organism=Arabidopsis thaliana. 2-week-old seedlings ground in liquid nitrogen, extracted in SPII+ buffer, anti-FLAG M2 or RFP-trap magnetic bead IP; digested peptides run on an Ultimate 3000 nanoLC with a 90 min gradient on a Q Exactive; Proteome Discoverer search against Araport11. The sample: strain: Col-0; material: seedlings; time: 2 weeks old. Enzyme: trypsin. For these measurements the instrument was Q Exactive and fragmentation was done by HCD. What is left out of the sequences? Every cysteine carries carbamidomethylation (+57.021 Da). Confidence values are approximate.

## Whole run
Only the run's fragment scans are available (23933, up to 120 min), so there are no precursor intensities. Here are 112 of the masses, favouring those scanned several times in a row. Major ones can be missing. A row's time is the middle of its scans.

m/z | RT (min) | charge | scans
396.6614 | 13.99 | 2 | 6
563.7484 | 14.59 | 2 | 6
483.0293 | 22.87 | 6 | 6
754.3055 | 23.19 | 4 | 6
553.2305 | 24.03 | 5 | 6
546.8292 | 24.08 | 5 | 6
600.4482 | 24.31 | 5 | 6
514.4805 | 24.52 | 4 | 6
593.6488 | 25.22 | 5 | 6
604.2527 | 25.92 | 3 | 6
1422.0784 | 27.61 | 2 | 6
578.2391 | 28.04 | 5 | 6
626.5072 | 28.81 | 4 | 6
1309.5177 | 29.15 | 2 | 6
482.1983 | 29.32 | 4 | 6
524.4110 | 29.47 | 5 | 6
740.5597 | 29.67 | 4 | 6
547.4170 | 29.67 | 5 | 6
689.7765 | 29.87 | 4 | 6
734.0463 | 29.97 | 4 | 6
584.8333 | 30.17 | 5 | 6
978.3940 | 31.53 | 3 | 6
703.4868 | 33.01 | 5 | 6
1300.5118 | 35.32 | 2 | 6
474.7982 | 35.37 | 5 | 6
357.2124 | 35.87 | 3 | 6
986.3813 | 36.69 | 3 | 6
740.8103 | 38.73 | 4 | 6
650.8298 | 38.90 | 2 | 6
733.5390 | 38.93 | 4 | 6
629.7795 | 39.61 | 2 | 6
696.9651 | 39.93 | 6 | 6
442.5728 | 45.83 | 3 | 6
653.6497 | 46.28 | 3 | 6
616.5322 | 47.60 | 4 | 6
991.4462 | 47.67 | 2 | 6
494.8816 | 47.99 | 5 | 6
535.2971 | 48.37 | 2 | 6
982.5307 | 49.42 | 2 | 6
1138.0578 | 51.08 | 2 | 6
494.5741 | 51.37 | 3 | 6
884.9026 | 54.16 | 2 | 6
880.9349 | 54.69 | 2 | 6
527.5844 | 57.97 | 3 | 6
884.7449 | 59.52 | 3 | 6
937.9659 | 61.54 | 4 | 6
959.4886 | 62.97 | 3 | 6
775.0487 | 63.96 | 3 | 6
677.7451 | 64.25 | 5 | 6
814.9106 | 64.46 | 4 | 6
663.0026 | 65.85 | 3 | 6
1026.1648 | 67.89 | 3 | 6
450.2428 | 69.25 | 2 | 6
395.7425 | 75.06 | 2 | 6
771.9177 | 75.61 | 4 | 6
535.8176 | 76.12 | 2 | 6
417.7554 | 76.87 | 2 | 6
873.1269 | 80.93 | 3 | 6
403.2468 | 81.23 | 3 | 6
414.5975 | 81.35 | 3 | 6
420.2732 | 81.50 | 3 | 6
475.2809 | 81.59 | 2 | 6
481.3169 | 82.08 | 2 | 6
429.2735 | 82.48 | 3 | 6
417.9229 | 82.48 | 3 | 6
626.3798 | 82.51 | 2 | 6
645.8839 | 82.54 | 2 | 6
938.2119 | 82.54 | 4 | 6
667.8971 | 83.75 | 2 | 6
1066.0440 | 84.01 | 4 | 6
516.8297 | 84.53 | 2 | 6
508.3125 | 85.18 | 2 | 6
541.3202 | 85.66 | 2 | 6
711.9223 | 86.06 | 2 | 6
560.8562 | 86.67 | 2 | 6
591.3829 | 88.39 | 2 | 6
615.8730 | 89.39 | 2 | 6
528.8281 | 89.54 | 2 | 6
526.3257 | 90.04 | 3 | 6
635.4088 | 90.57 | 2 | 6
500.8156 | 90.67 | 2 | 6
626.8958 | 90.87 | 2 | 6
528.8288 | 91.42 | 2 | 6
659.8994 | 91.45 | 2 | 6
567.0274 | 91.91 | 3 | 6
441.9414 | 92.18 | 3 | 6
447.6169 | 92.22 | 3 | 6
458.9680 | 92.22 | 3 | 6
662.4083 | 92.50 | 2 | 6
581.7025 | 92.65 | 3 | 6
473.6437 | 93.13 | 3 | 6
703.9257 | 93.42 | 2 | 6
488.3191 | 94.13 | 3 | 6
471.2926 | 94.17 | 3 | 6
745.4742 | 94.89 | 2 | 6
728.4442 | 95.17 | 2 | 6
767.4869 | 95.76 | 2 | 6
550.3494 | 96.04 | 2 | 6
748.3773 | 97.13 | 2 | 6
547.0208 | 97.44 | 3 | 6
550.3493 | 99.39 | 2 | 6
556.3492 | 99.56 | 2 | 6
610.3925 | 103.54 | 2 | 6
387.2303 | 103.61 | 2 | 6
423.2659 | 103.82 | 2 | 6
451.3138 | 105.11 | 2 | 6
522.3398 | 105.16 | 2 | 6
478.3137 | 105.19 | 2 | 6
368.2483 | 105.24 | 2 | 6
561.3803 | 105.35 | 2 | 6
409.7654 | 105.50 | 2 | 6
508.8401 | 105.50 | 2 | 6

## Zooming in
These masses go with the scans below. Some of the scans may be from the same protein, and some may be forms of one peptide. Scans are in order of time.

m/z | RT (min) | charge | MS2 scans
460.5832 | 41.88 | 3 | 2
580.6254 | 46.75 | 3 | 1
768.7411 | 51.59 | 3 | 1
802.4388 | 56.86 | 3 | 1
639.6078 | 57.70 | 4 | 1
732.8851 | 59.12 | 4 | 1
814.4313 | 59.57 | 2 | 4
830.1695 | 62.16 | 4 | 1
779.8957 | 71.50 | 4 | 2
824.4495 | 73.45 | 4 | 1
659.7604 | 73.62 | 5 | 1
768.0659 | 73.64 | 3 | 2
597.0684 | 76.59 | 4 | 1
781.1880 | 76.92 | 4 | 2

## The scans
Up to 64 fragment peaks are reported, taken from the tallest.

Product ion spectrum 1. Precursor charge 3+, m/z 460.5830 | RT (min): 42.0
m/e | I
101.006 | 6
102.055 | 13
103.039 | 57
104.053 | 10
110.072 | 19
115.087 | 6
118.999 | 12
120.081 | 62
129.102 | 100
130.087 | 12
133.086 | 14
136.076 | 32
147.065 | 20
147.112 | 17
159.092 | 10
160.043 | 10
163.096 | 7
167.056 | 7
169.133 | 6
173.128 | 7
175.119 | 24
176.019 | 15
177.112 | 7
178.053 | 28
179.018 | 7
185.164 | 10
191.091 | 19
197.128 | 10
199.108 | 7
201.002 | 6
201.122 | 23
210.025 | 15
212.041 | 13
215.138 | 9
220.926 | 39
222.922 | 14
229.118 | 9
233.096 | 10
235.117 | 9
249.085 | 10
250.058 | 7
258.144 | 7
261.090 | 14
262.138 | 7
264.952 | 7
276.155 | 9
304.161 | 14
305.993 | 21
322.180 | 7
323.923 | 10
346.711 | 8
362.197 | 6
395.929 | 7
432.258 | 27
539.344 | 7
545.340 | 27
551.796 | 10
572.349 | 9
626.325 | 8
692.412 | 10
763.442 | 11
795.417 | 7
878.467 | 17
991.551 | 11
Identified fragments:
- y1 +R, 175.12
- y2 +E, 304.16
- y3 +K, 432.26
- y4 +L, 545.34
- y5 +F, 692.41
- y5^2+, 346.71
- y6 +A, 763.44
- y7 +D, 878.47
- y8 +L, 991.55
- y10^2+ +ME, 626.33
- y9-H2O^2+, 551.80
- imm. E, 102.06
- imm. M, 104.05
- imm. F, 120.08
Peptide candidates:
1) KMELDAFLKER, probability 99%
Source protein: ATP synthase subunit alpha, mitochondrial (ATPA, P92549)

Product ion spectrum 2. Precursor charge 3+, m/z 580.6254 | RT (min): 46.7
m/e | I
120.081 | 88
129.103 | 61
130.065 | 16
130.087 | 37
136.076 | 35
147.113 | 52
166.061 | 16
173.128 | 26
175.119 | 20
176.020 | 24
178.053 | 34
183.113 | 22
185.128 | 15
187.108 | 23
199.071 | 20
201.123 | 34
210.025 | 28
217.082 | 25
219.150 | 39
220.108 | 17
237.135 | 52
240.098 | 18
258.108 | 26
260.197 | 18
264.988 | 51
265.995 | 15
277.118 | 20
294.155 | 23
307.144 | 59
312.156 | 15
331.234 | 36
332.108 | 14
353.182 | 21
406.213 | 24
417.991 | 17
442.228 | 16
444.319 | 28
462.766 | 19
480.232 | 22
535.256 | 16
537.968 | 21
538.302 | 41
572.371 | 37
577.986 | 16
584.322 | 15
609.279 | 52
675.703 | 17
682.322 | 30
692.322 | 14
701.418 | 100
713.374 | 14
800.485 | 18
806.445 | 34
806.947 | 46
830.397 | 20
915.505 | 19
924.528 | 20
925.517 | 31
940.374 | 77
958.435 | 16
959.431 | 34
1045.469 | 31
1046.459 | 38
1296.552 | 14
Identified fragments:
- y1 +K, 147.11
- y2 +I, 260.20
- y3 +A, 331.23
- y4 +I, 444.32
- y5 +Q, 572.37
- y6 +E, 701.42
- y7 +V, 800.49
- y8 +D, 915.51
- b2 +VH, 237.14
- b3 +G, 294.16
- b4 +W, 480.23
- b5 +E, 609.28
- b8 +TDD, 940.37
- b11 +VEQ, 1296.55
- y1-H2O, 129.10
- y1-NH3, 130.09
- b6-H2O, 692.32
- internal TDD, 332.11
- internal EQIA, 442.23
Peptide candidates:
1) VHGWETDDVEQIAIK, probability 99%
Source protein: Adenosine kinase 1 (ADK1, Q9SF85)

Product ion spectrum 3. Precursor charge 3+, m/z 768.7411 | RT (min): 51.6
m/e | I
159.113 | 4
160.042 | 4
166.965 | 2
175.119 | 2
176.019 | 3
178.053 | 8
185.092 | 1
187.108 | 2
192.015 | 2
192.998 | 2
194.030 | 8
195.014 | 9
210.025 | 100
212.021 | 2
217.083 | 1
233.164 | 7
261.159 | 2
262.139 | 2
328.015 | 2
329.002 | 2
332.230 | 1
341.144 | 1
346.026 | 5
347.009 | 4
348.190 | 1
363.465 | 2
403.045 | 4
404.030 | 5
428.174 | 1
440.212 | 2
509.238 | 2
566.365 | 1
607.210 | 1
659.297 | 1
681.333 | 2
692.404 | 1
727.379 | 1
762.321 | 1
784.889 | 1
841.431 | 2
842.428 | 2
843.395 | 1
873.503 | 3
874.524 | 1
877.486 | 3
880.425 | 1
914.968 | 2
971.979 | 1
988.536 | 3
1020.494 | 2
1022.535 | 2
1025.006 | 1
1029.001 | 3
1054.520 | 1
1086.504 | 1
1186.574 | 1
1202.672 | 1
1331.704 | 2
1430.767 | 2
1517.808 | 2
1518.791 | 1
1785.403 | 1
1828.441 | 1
Identified fragments:
- y3 +KGK, 332.23
- y9, 873.50
- y10 +D, 988.54
- y12 +TI, 1202.67
- y13 +E, 1331.70
- y14 +V, 1430.77
- y15 +S, 1517.81
- y20^2+, 1022.54
- b2 +FI, 261.16
- b3 +S, 348.19
- y2-NH3, 187.11
- b11-NH3, 1186.57
- a2, 233.16
Peptide candidates:
1) FISPNEVSVETIDGGNTIVKGK, probability 90%
Source protein: Dihydrolipoyl dehydrogenase 1, mitochondrial (LPD1, Q9M5K3)

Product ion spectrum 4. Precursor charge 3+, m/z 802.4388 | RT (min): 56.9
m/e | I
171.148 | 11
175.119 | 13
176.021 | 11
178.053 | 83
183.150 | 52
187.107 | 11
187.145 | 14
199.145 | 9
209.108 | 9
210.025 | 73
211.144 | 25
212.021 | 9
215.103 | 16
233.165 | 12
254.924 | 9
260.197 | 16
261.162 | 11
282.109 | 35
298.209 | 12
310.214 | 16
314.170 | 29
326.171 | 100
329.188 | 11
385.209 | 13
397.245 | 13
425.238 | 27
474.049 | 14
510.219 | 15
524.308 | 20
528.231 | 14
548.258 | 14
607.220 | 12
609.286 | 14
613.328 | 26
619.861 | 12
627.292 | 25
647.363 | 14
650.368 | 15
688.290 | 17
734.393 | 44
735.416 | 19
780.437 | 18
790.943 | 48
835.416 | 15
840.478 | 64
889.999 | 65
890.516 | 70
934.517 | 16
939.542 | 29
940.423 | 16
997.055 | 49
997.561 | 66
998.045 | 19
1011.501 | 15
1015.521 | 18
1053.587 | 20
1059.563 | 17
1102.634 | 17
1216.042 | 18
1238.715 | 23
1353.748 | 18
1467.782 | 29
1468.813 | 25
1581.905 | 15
Identified fragments:
- y2 +LK, 260.20
- y3^2+ +L, 187.15
- y12, 1238.72
- y12^2+, 619.86
- y13 +D, 1353.75
- y14 +N, 1467.78
- y14^2+, 734.39
- y15^2+ +I, 790.94
- y16^2+ +V, 840.48
- y17^2+ +V, 890.00
- y18^2+ +V, 939.54
- y19^2+ +D, 997.06
- y20^2+ +L, 1053.59
- b5, 528.23
- b6 +V, 627.29
- b3-H2O, 282.11
- b5-H2O, 510.22
- b6-H2O, 609.29
- internal VVV, 298.21
- internal DVV, 314.17
- internal PLD, 326.17
- internal PLDV, 425.24
- internal PLDVV, 524.31
- y19^2+ M+1, 997.56
Peptide candidates:
1) DSPLDVVVINDTGGVKQASHLLK, probability 99%
Source protein: Glyceraldehyde-3-phosphate dehydrogenase GAPA2, chloroplastic (GAPA2, Q9LPW0)

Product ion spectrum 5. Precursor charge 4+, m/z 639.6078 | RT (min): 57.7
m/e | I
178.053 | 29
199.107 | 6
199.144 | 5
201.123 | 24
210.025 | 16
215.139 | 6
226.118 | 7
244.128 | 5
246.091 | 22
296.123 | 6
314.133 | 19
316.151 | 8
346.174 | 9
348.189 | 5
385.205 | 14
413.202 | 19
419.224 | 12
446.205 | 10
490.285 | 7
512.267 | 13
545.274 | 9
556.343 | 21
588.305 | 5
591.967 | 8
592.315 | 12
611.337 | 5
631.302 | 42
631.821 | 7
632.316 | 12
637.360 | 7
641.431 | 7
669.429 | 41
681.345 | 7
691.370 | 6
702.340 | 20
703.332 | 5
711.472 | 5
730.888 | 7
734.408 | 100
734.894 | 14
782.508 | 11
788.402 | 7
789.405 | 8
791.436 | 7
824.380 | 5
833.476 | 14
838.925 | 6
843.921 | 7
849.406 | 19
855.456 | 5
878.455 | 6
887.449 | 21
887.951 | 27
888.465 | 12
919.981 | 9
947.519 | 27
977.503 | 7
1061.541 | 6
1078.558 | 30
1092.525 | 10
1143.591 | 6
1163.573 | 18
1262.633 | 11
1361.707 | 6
Identified fragments:
- y3 +NSK, 348.19
- y4 +A, 419.22
- y6 +PD, 631.30
- y6^2+, 316.15
- y7 +A, 702.34
- y8 +F, 849.41
- y9 +K, 977.50
- y10 +D, 1092.53
- y11 +A, 1163.57
- y12 +V, 1262.63
- y12^2+, 631.82
- y13 +V, 1361.71
- y14^2+ +V, 730.89
- y15^2+ +D, 788.40
- y16^2+ +T, 838.93
- y17^2+ +P, 887.45
- y17^3+, 591.97
- b6, 556.34
- b7 +L, 669.43
- b8 +L, 782.51
- y17-H2O^2+, 878.46
- a7, 641.43
- internal GVS-H2O, 226.12
- internal GVS, 244.13
- internal PTD-H2O, 296.12
- internal PTD, 314.13
- internal VVAD, 385.21
- internal PTDV, 413.20
- internal PTDVV, 512.27
- internal PTDVVV, 611.34
- y17^2+ M+1, 887.95
Peptide candidates:
1) AKGVSLLLPTDVVVADKFAPDANSK, probability 99%
Source protein: Phosphoglycerate kinase 1, chloroplastic (PGK1, Q9LD57)
Likely co-fragmented peptide: SLMNVPFTLEK (2+, m/z 639.84): b2 201.12, b4 446.21, y4 490.29, b5 545.27, y6 734.41, y7 833.48, y8 947.52, y9 1078.56

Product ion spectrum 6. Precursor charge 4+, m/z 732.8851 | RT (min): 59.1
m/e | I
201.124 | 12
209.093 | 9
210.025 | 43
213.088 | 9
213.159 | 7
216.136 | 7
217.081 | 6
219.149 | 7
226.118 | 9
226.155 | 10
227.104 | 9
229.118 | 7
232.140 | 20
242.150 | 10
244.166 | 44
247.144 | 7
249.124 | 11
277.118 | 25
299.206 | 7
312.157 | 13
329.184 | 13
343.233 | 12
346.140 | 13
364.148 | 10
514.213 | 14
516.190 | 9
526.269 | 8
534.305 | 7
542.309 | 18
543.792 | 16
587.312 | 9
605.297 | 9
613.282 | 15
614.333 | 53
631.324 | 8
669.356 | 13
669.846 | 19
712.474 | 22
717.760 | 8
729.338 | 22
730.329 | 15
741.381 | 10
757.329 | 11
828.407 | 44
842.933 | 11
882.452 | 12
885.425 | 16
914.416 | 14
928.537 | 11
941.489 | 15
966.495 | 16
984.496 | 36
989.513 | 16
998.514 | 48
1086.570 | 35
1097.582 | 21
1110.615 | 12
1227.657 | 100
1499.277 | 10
Identified fragments:
- y2 +PK, 244.17
- y3 +V, 343.23
- y7, 712.47
- y9 +TD, 928.54
- y12 +PSD, 1227.66
- y12^2+, 614.33
- y16^2+, 842.93
- b2 +SK, 216.14
- b7, 729.34
- b8 +V, 828.41
- b9 +I, 941.49
- b10 +G, 998.51
- b11 +V, 1097.58
- y2-H2O, 226.16
- y13-H2O^2+, 669.36
- y13-NH3^2+, 669.85
- internal SL, 201.12
- internal PE-H2O, 209.09
- internal VI, 213.16
- internal ES, 217.08
- internal VF-CO, 219.15
- internal QP, 226.12
- internal PE, 227.10
- internal EV, 229.12
- internal LQ, 242.15
- internal VF, 247.14
- internal FE-CO, 249.12
- internal FE, 277.12
- internal AKV, 299.21
- internal SLQ, 329.18
- internal FES-H2O, 346.14
- internal FES, 364.15
- internal PETGE, 514.21
- internal PSDTD, 516.19
- internal PETGEV, 613.28
Peptide candidates:
1) SKPETGEVIGVFESLQPSDTDLGAKVPK, probability 90%
Source protein: Oxygen-evolving enhancer protein 1-1, chloroplastic (PSBO1, P23321) (or a close relative)

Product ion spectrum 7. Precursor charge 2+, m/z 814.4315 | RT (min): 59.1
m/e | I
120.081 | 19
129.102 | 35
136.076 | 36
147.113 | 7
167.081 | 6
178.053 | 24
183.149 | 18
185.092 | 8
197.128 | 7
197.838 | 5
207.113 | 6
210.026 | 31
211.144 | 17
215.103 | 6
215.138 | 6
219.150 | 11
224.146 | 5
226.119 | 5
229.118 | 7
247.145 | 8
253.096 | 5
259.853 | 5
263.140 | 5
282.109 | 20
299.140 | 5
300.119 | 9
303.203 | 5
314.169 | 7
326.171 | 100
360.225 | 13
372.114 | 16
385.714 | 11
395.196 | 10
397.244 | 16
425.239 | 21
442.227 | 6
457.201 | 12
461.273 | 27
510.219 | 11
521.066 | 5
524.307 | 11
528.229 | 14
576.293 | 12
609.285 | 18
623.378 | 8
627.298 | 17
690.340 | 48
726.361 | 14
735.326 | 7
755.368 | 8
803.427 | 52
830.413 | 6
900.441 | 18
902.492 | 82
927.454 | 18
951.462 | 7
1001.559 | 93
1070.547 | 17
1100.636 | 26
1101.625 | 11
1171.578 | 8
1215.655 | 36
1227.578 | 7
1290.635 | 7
Compared with scan 4, this peptide measures about 777.45 Da lighter. Shared peaks include that scan's b5 and b6. Shifted by that mass: that scan's y12 to 461.27 (y5 here), y13 to 576.29 (y6 here), y14 to 690.34 (y7 here).
Identified fragments:
- y1 +K, 147.11
- y3 +GV, 303.20
- y4 +G, 360.23
- y5 +T, 461.27
- y6 +D, 576.29
- y7 +N, 690.34
- y8 +I, 803.43
- y9 +V, 902.49
- y10 +V, 1001.56
- y11 +V, 1100.64
- y12 +D, 1215.66
- b3 +DSP, 300.12
- b5 +LD, 528.23
- b6 +V, 627.30
- b7 +V, 726.36
- y1-H2O, 129.10
- b3-H2O, 282.11
- b4-H2O, 395.20
- b5-H2O, 510.22
- b6-H2O, 609.29
- internal SP-H2O, 167.08
- internal PL-CO, 183.15
- internal SP, 185.09
- internal PL, 211.14
- internal DV, 215.10
- internal LD, 229.12
- internal DVV, 314.17
- internal PLD, 326.17
- internal PLDV, 425.24
- internal VIND, 442.23
- internal PLDVV, 524.31
- internal PLDVVV, 623.38
Peptide candidates:
1) DSPLDVVVINDTGGVK, probability 99%
Source protein: Glyceraldehyde-3-phosphate dehydrogenase GAPA2, chloroplastic (GAPA2, Q9LPW0)

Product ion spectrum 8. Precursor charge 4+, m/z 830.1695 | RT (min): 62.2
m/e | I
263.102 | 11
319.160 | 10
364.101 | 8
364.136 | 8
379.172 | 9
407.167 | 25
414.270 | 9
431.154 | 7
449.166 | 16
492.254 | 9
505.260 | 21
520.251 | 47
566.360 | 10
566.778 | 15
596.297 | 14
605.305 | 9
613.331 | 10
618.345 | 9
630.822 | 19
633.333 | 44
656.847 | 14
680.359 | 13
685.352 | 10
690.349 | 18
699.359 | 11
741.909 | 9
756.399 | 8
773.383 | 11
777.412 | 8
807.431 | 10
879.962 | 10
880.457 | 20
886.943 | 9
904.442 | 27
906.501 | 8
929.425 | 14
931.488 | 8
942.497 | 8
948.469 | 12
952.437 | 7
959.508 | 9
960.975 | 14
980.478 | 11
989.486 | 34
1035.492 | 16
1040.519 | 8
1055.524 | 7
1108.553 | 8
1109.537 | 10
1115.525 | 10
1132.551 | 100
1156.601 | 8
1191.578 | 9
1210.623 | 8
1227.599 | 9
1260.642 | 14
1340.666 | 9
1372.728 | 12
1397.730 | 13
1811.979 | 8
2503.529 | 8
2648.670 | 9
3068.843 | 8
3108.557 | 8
Identified fragments:
- y3 +DGK, 319.16
- y5 +SV, 505.26
- y6 +L, 618.35
- y10, 948.47
- y11 +S, 1035.49
- y12 +P, 1132.55
- y12^2+, 566.78
- y13 +K, 1260.64
- y13^2+, 630.82
- y14^2+ +V, 680.36
- y15^3+ +D, 492.25
- y16^2+ +A, 773.38
- y18^2+ +FD, 904.44
- y19^2+ +I, 960.98
- y20^2+ +G, 989.49
- b4, 407.17
- b5 +L, 520.25
- b6 +L, 633.33
- b11, 1227.60
- b12 +L, 1340.67
- b13^2+ +G, 699.36
- b16^2+ +IFD, 886.94
- y12-NH3, 1115.53
- y20-H2O^2+, 980.48
- b10-H2O, 1108.55
- b10-NH3, 1109.54
- b11-H2O^2+, 605.31
- b13-H2O^2+, 690.35
- a4, 379.17
- internal FD, 263.10
- internal FDAD, 449.17
Peptide candidates:
1) [Gln->pyro-Glu]-QASHLLKYDSTLGIFDADVKPSGDSALSVDGK, probability 99%
Source protein: Glyceraldehyde-3-phosphate dehydrogenase GAPA2, chloroplastic (GAPA2, Q9LPW0)

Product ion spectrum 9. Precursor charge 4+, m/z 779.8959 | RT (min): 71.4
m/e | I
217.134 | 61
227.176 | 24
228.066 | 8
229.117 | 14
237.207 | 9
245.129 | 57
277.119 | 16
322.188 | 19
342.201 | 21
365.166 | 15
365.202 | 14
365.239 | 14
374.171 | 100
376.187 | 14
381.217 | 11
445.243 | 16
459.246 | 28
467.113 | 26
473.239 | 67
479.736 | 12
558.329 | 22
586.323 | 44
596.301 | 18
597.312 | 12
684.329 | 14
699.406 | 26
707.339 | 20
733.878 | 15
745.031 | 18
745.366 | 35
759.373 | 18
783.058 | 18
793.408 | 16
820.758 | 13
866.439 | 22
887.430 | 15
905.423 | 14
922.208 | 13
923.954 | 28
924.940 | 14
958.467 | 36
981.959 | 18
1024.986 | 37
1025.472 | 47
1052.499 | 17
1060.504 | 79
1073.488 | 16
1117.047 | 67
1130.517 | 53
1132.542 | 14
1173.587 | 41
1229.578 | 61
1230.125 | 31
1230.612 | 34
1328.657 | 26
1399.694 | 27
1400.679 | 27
Identified fragments: nothing assigned
Peptide candidates: no confident match

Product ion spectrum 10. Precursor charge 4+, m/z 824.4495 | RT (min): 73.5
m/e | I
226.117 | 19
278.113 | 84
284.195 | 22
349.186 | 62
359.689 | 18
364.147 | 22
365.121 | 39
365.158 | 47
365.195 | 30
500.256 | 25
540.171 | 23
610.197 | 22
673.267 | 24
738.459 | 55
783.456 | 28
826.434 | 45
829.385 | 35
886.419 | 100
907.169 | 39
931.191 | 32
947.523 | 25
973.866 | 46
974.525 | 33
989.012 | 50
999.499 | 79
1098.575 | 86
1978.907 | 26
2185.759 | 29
Identified fragments:
- y8, 829.39
- y9 +G, 886.42
- y10 +I, 999.50
- y10^2+, 500.26
- y11 +V, 1098.58
- y18^2+, 947.52
- y25^3+, 907.17
- b3 +YGG, 278.11
- b28^3+, 974.53
- internal AVL, 284.20
- internal EYA, 364.15
Peptide candidates:
1) YGGVGAAIEYAVLHLKVENIVVIGHSACGGIK, probability 90%
Source protein: Beta carbonic anhydrase 1, chloroplastic (BCA1, P27140)

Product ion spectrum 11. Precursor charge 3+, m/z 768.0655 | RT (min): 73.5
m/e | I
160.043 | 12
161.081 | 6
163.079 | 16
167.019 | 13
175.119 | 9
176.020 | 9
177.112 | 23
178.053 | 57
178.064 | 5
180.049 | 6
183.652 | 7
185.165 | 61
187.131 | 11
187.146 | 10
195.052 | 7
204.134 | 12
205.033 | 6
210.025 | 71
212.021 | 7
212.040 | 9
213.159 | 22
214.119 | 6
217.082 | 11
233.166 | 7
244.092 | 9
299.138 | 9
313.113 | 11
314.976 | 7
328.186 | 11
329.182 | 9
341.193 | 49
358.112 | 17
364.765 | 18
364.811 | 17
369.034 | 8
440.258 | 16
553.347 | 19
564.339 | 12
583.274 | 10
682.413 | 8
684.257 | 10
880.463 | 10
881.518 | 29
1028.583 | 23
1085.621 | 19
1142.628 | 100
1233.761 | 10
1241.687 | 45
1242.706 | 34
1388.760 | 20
Identified fragments:
- y2 +GK, 204.13
- y3 +H, 341.19
- y4 +V, 440.26
- y5 +L, 553.35
- y8 +LSQ, 881.52
- y9 +F, 1028.58
- y10 +G, 1085.62
- y11 +G, 1142.63
- y12 +V, 1241.69
- y13 +F, 1388.76
- y18^2+, 880.46
- b2 +LV, 213.16
- b3 +D, 328.19
- b6-NH3, 583.27
- a2, 185.17
- internal VGG, 214.12
- internal DT, 217.08
- internal AGD, 244.09
- internal LSQ, 329.18
Peptide candidates:
1) LVDTNGAGDAFVGGFLSQLVHGK, probability 99%
Source protein: Adenosine kinase 1 (ADK1, Q9SF85)

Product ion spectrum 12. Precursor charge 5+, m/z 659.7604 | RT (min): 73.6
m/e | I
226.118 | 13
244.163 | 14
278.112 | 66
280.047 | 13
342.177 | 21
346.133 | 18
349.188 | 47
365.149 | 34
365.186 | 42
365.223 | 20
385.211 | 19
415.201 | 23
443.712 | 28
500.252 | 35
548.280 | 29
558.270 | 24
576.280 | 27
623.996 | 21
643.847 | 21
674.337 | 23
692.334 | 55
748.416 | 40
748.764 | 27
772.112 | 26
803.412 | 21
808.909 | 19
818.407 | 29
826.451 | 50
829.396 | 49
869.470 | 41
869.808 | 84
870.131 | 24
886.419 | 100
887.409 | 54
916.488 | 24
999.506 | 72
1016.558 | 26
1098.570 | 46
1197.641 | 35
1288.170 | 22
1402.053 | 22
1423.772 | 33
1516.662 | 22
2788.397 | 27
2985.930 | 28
The same neutral mass as scan 10, in a different charge state and at about the same time. The peaks in common include that scan's b3, y8, y9, y10, y10^2+ and y11.
Identified fragments:
- y7, 692.33
- y8 +H, 829.40
- y8^2+, 415.20
- y9 +G, 886.42
- y9^2+, 443.71
- y10 +I, 999.51
- y10^2+, 500.25
- y11 +V, 1098.57
- y12 +V, 1197.64
- y21^3+, 748.42
- y22^3+ +A, 772.11
- y23^3+ +Y, 826.45
- y24^3+ +E, 869.47
- b3 +YGG, 278.11
- b7, 576.28
- b9 +IE, 818.41
- y7-H2O, 674.34
- b7-H2O, 558.27
- a7, 548.28
- y24^3+ M+1, 869.81
Peptide candidates:
1) YGGVGAAIEYAVLHLKVENIVVIGHSACGGIK, probability 90%
Source protein: Beta carbonic anhydrase 1, chloroplastic (BCA1, P27140)

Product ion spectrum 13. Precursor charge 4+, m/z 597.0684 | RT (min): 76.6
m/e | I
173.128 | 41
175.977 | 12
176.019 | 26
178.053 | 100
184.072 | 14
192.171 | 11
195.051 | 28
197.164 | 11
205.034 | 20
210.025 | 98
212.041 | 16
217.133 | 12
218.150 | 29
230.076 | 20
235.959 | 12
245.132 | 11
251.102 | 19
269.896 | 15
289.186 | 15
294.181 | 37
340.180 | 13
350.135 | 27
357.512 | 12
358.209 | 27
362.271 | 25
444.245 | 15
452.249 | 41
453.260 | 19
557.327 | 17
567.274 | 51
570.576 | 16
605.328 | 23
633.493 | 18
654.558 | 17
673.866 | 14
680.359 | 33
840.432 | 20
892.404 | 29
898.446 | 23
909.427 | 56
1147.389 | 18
Identified fragments:
- y2 +AK, 218.15
- y3 +A, 289.19
- y4 +Y, 452.25
- y5 +D, 567.27
- y6 +L, 680.36
- y8 +DN, 909.43
- b4, 444.25
- b5 +L, 557.33
- y8-NH3, 892.40
- b12-NH3^2+, 673.87
- a2, 173.13
- internal DYA, 350.14
Peptide candidates:
1) SLKDLTTKLFDTIDNLDYAAK, probability 90%
Source protein: Oxygen-evolving enhancer protein 3-1, chloroplastic (PSBQ1, Q9XFT3)

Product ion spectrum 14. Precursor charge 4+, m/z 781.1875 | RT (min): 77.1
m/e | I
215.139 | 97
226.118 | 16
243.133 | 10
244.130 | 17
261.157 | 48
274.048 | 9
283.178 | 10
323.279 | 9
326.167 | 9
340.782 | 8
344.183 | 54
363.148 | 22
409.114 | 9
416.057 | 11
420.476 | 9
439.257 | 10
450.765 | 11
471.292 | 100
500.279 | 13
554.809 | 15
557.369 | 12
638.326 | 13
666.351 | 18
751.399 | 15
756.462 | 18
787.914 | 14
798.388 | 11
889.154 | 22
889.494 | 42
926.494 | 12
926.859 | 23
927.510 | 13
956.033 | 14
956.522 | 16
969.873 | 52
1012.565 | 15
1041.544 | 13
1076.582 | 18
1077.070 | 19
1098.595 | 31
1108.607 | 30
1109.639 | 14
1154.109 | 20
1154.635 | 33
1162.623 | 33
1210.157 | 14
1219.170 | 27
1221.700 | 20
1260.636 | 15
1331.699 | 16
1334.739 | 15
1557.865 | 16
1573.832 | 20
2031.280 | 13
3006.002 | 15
Identified fragments: nothing assigned
Peptide candidates: none found

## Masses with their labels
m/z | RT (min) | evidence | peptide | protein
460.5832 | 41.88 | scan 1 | KMELDAFLKER | ATPA
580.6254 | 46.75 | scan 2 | VHGWETDDVEQIAIK | ADK1
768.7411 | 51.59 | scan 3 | FISPNEVSVETIDGGNTIVKGK | LPD1
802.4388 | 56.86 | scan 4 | DSPLDVVVINDTGGVKQASHLLK | GAPA2
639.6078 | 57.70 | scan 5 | AKGVSLLLPTDVVVADKFAPDANSK | PGK1
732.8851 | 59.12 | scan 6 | SKPETGEVIGVFESLQPSDTDLGAKVPK | PSBO1 (or a close relative)
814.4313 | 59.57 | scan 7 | DSPLDVVVINDTGGVK | GAPA2
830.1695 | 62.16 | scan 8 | [Gln->pyro-Glu]-QASHLLKYDSTLGIFDADVKPSGDSALSVDGK | GAPA2
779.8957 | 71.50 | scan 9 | unknown | -
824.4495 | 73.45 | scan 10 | YGGVGAAIEYAVLHLKVENIVVIGHSACGGIK | BCA1
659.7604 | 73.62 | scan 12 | YGGVGAAIEYAVLHLKVENIVVIGHSACGGIK | BCA1
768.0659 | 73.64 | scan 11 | LVDTNGAGDAFVGGFLSQLVHGK | ADK1
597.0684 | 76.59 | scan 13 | SLKDLTTKLFDTIDNLDYAAK | PSBQ1
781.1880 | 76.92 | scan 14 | unknown | -

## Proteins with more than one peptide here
- Scans 2 and 11: 2 peptides of Adenosine kinase 1 (ADK1, Q9SF85). These scans cover residues 232-246 and 291-313 of its 344 residues.
- Scans 4, 7 and 8: 3 peptides of Glyceraldehyde-3-phosphate dehydrogenase GAPA2, chloroplastic (GAPA2, Q9LPW0). These scans cover residues 88-135 of its 399 residues.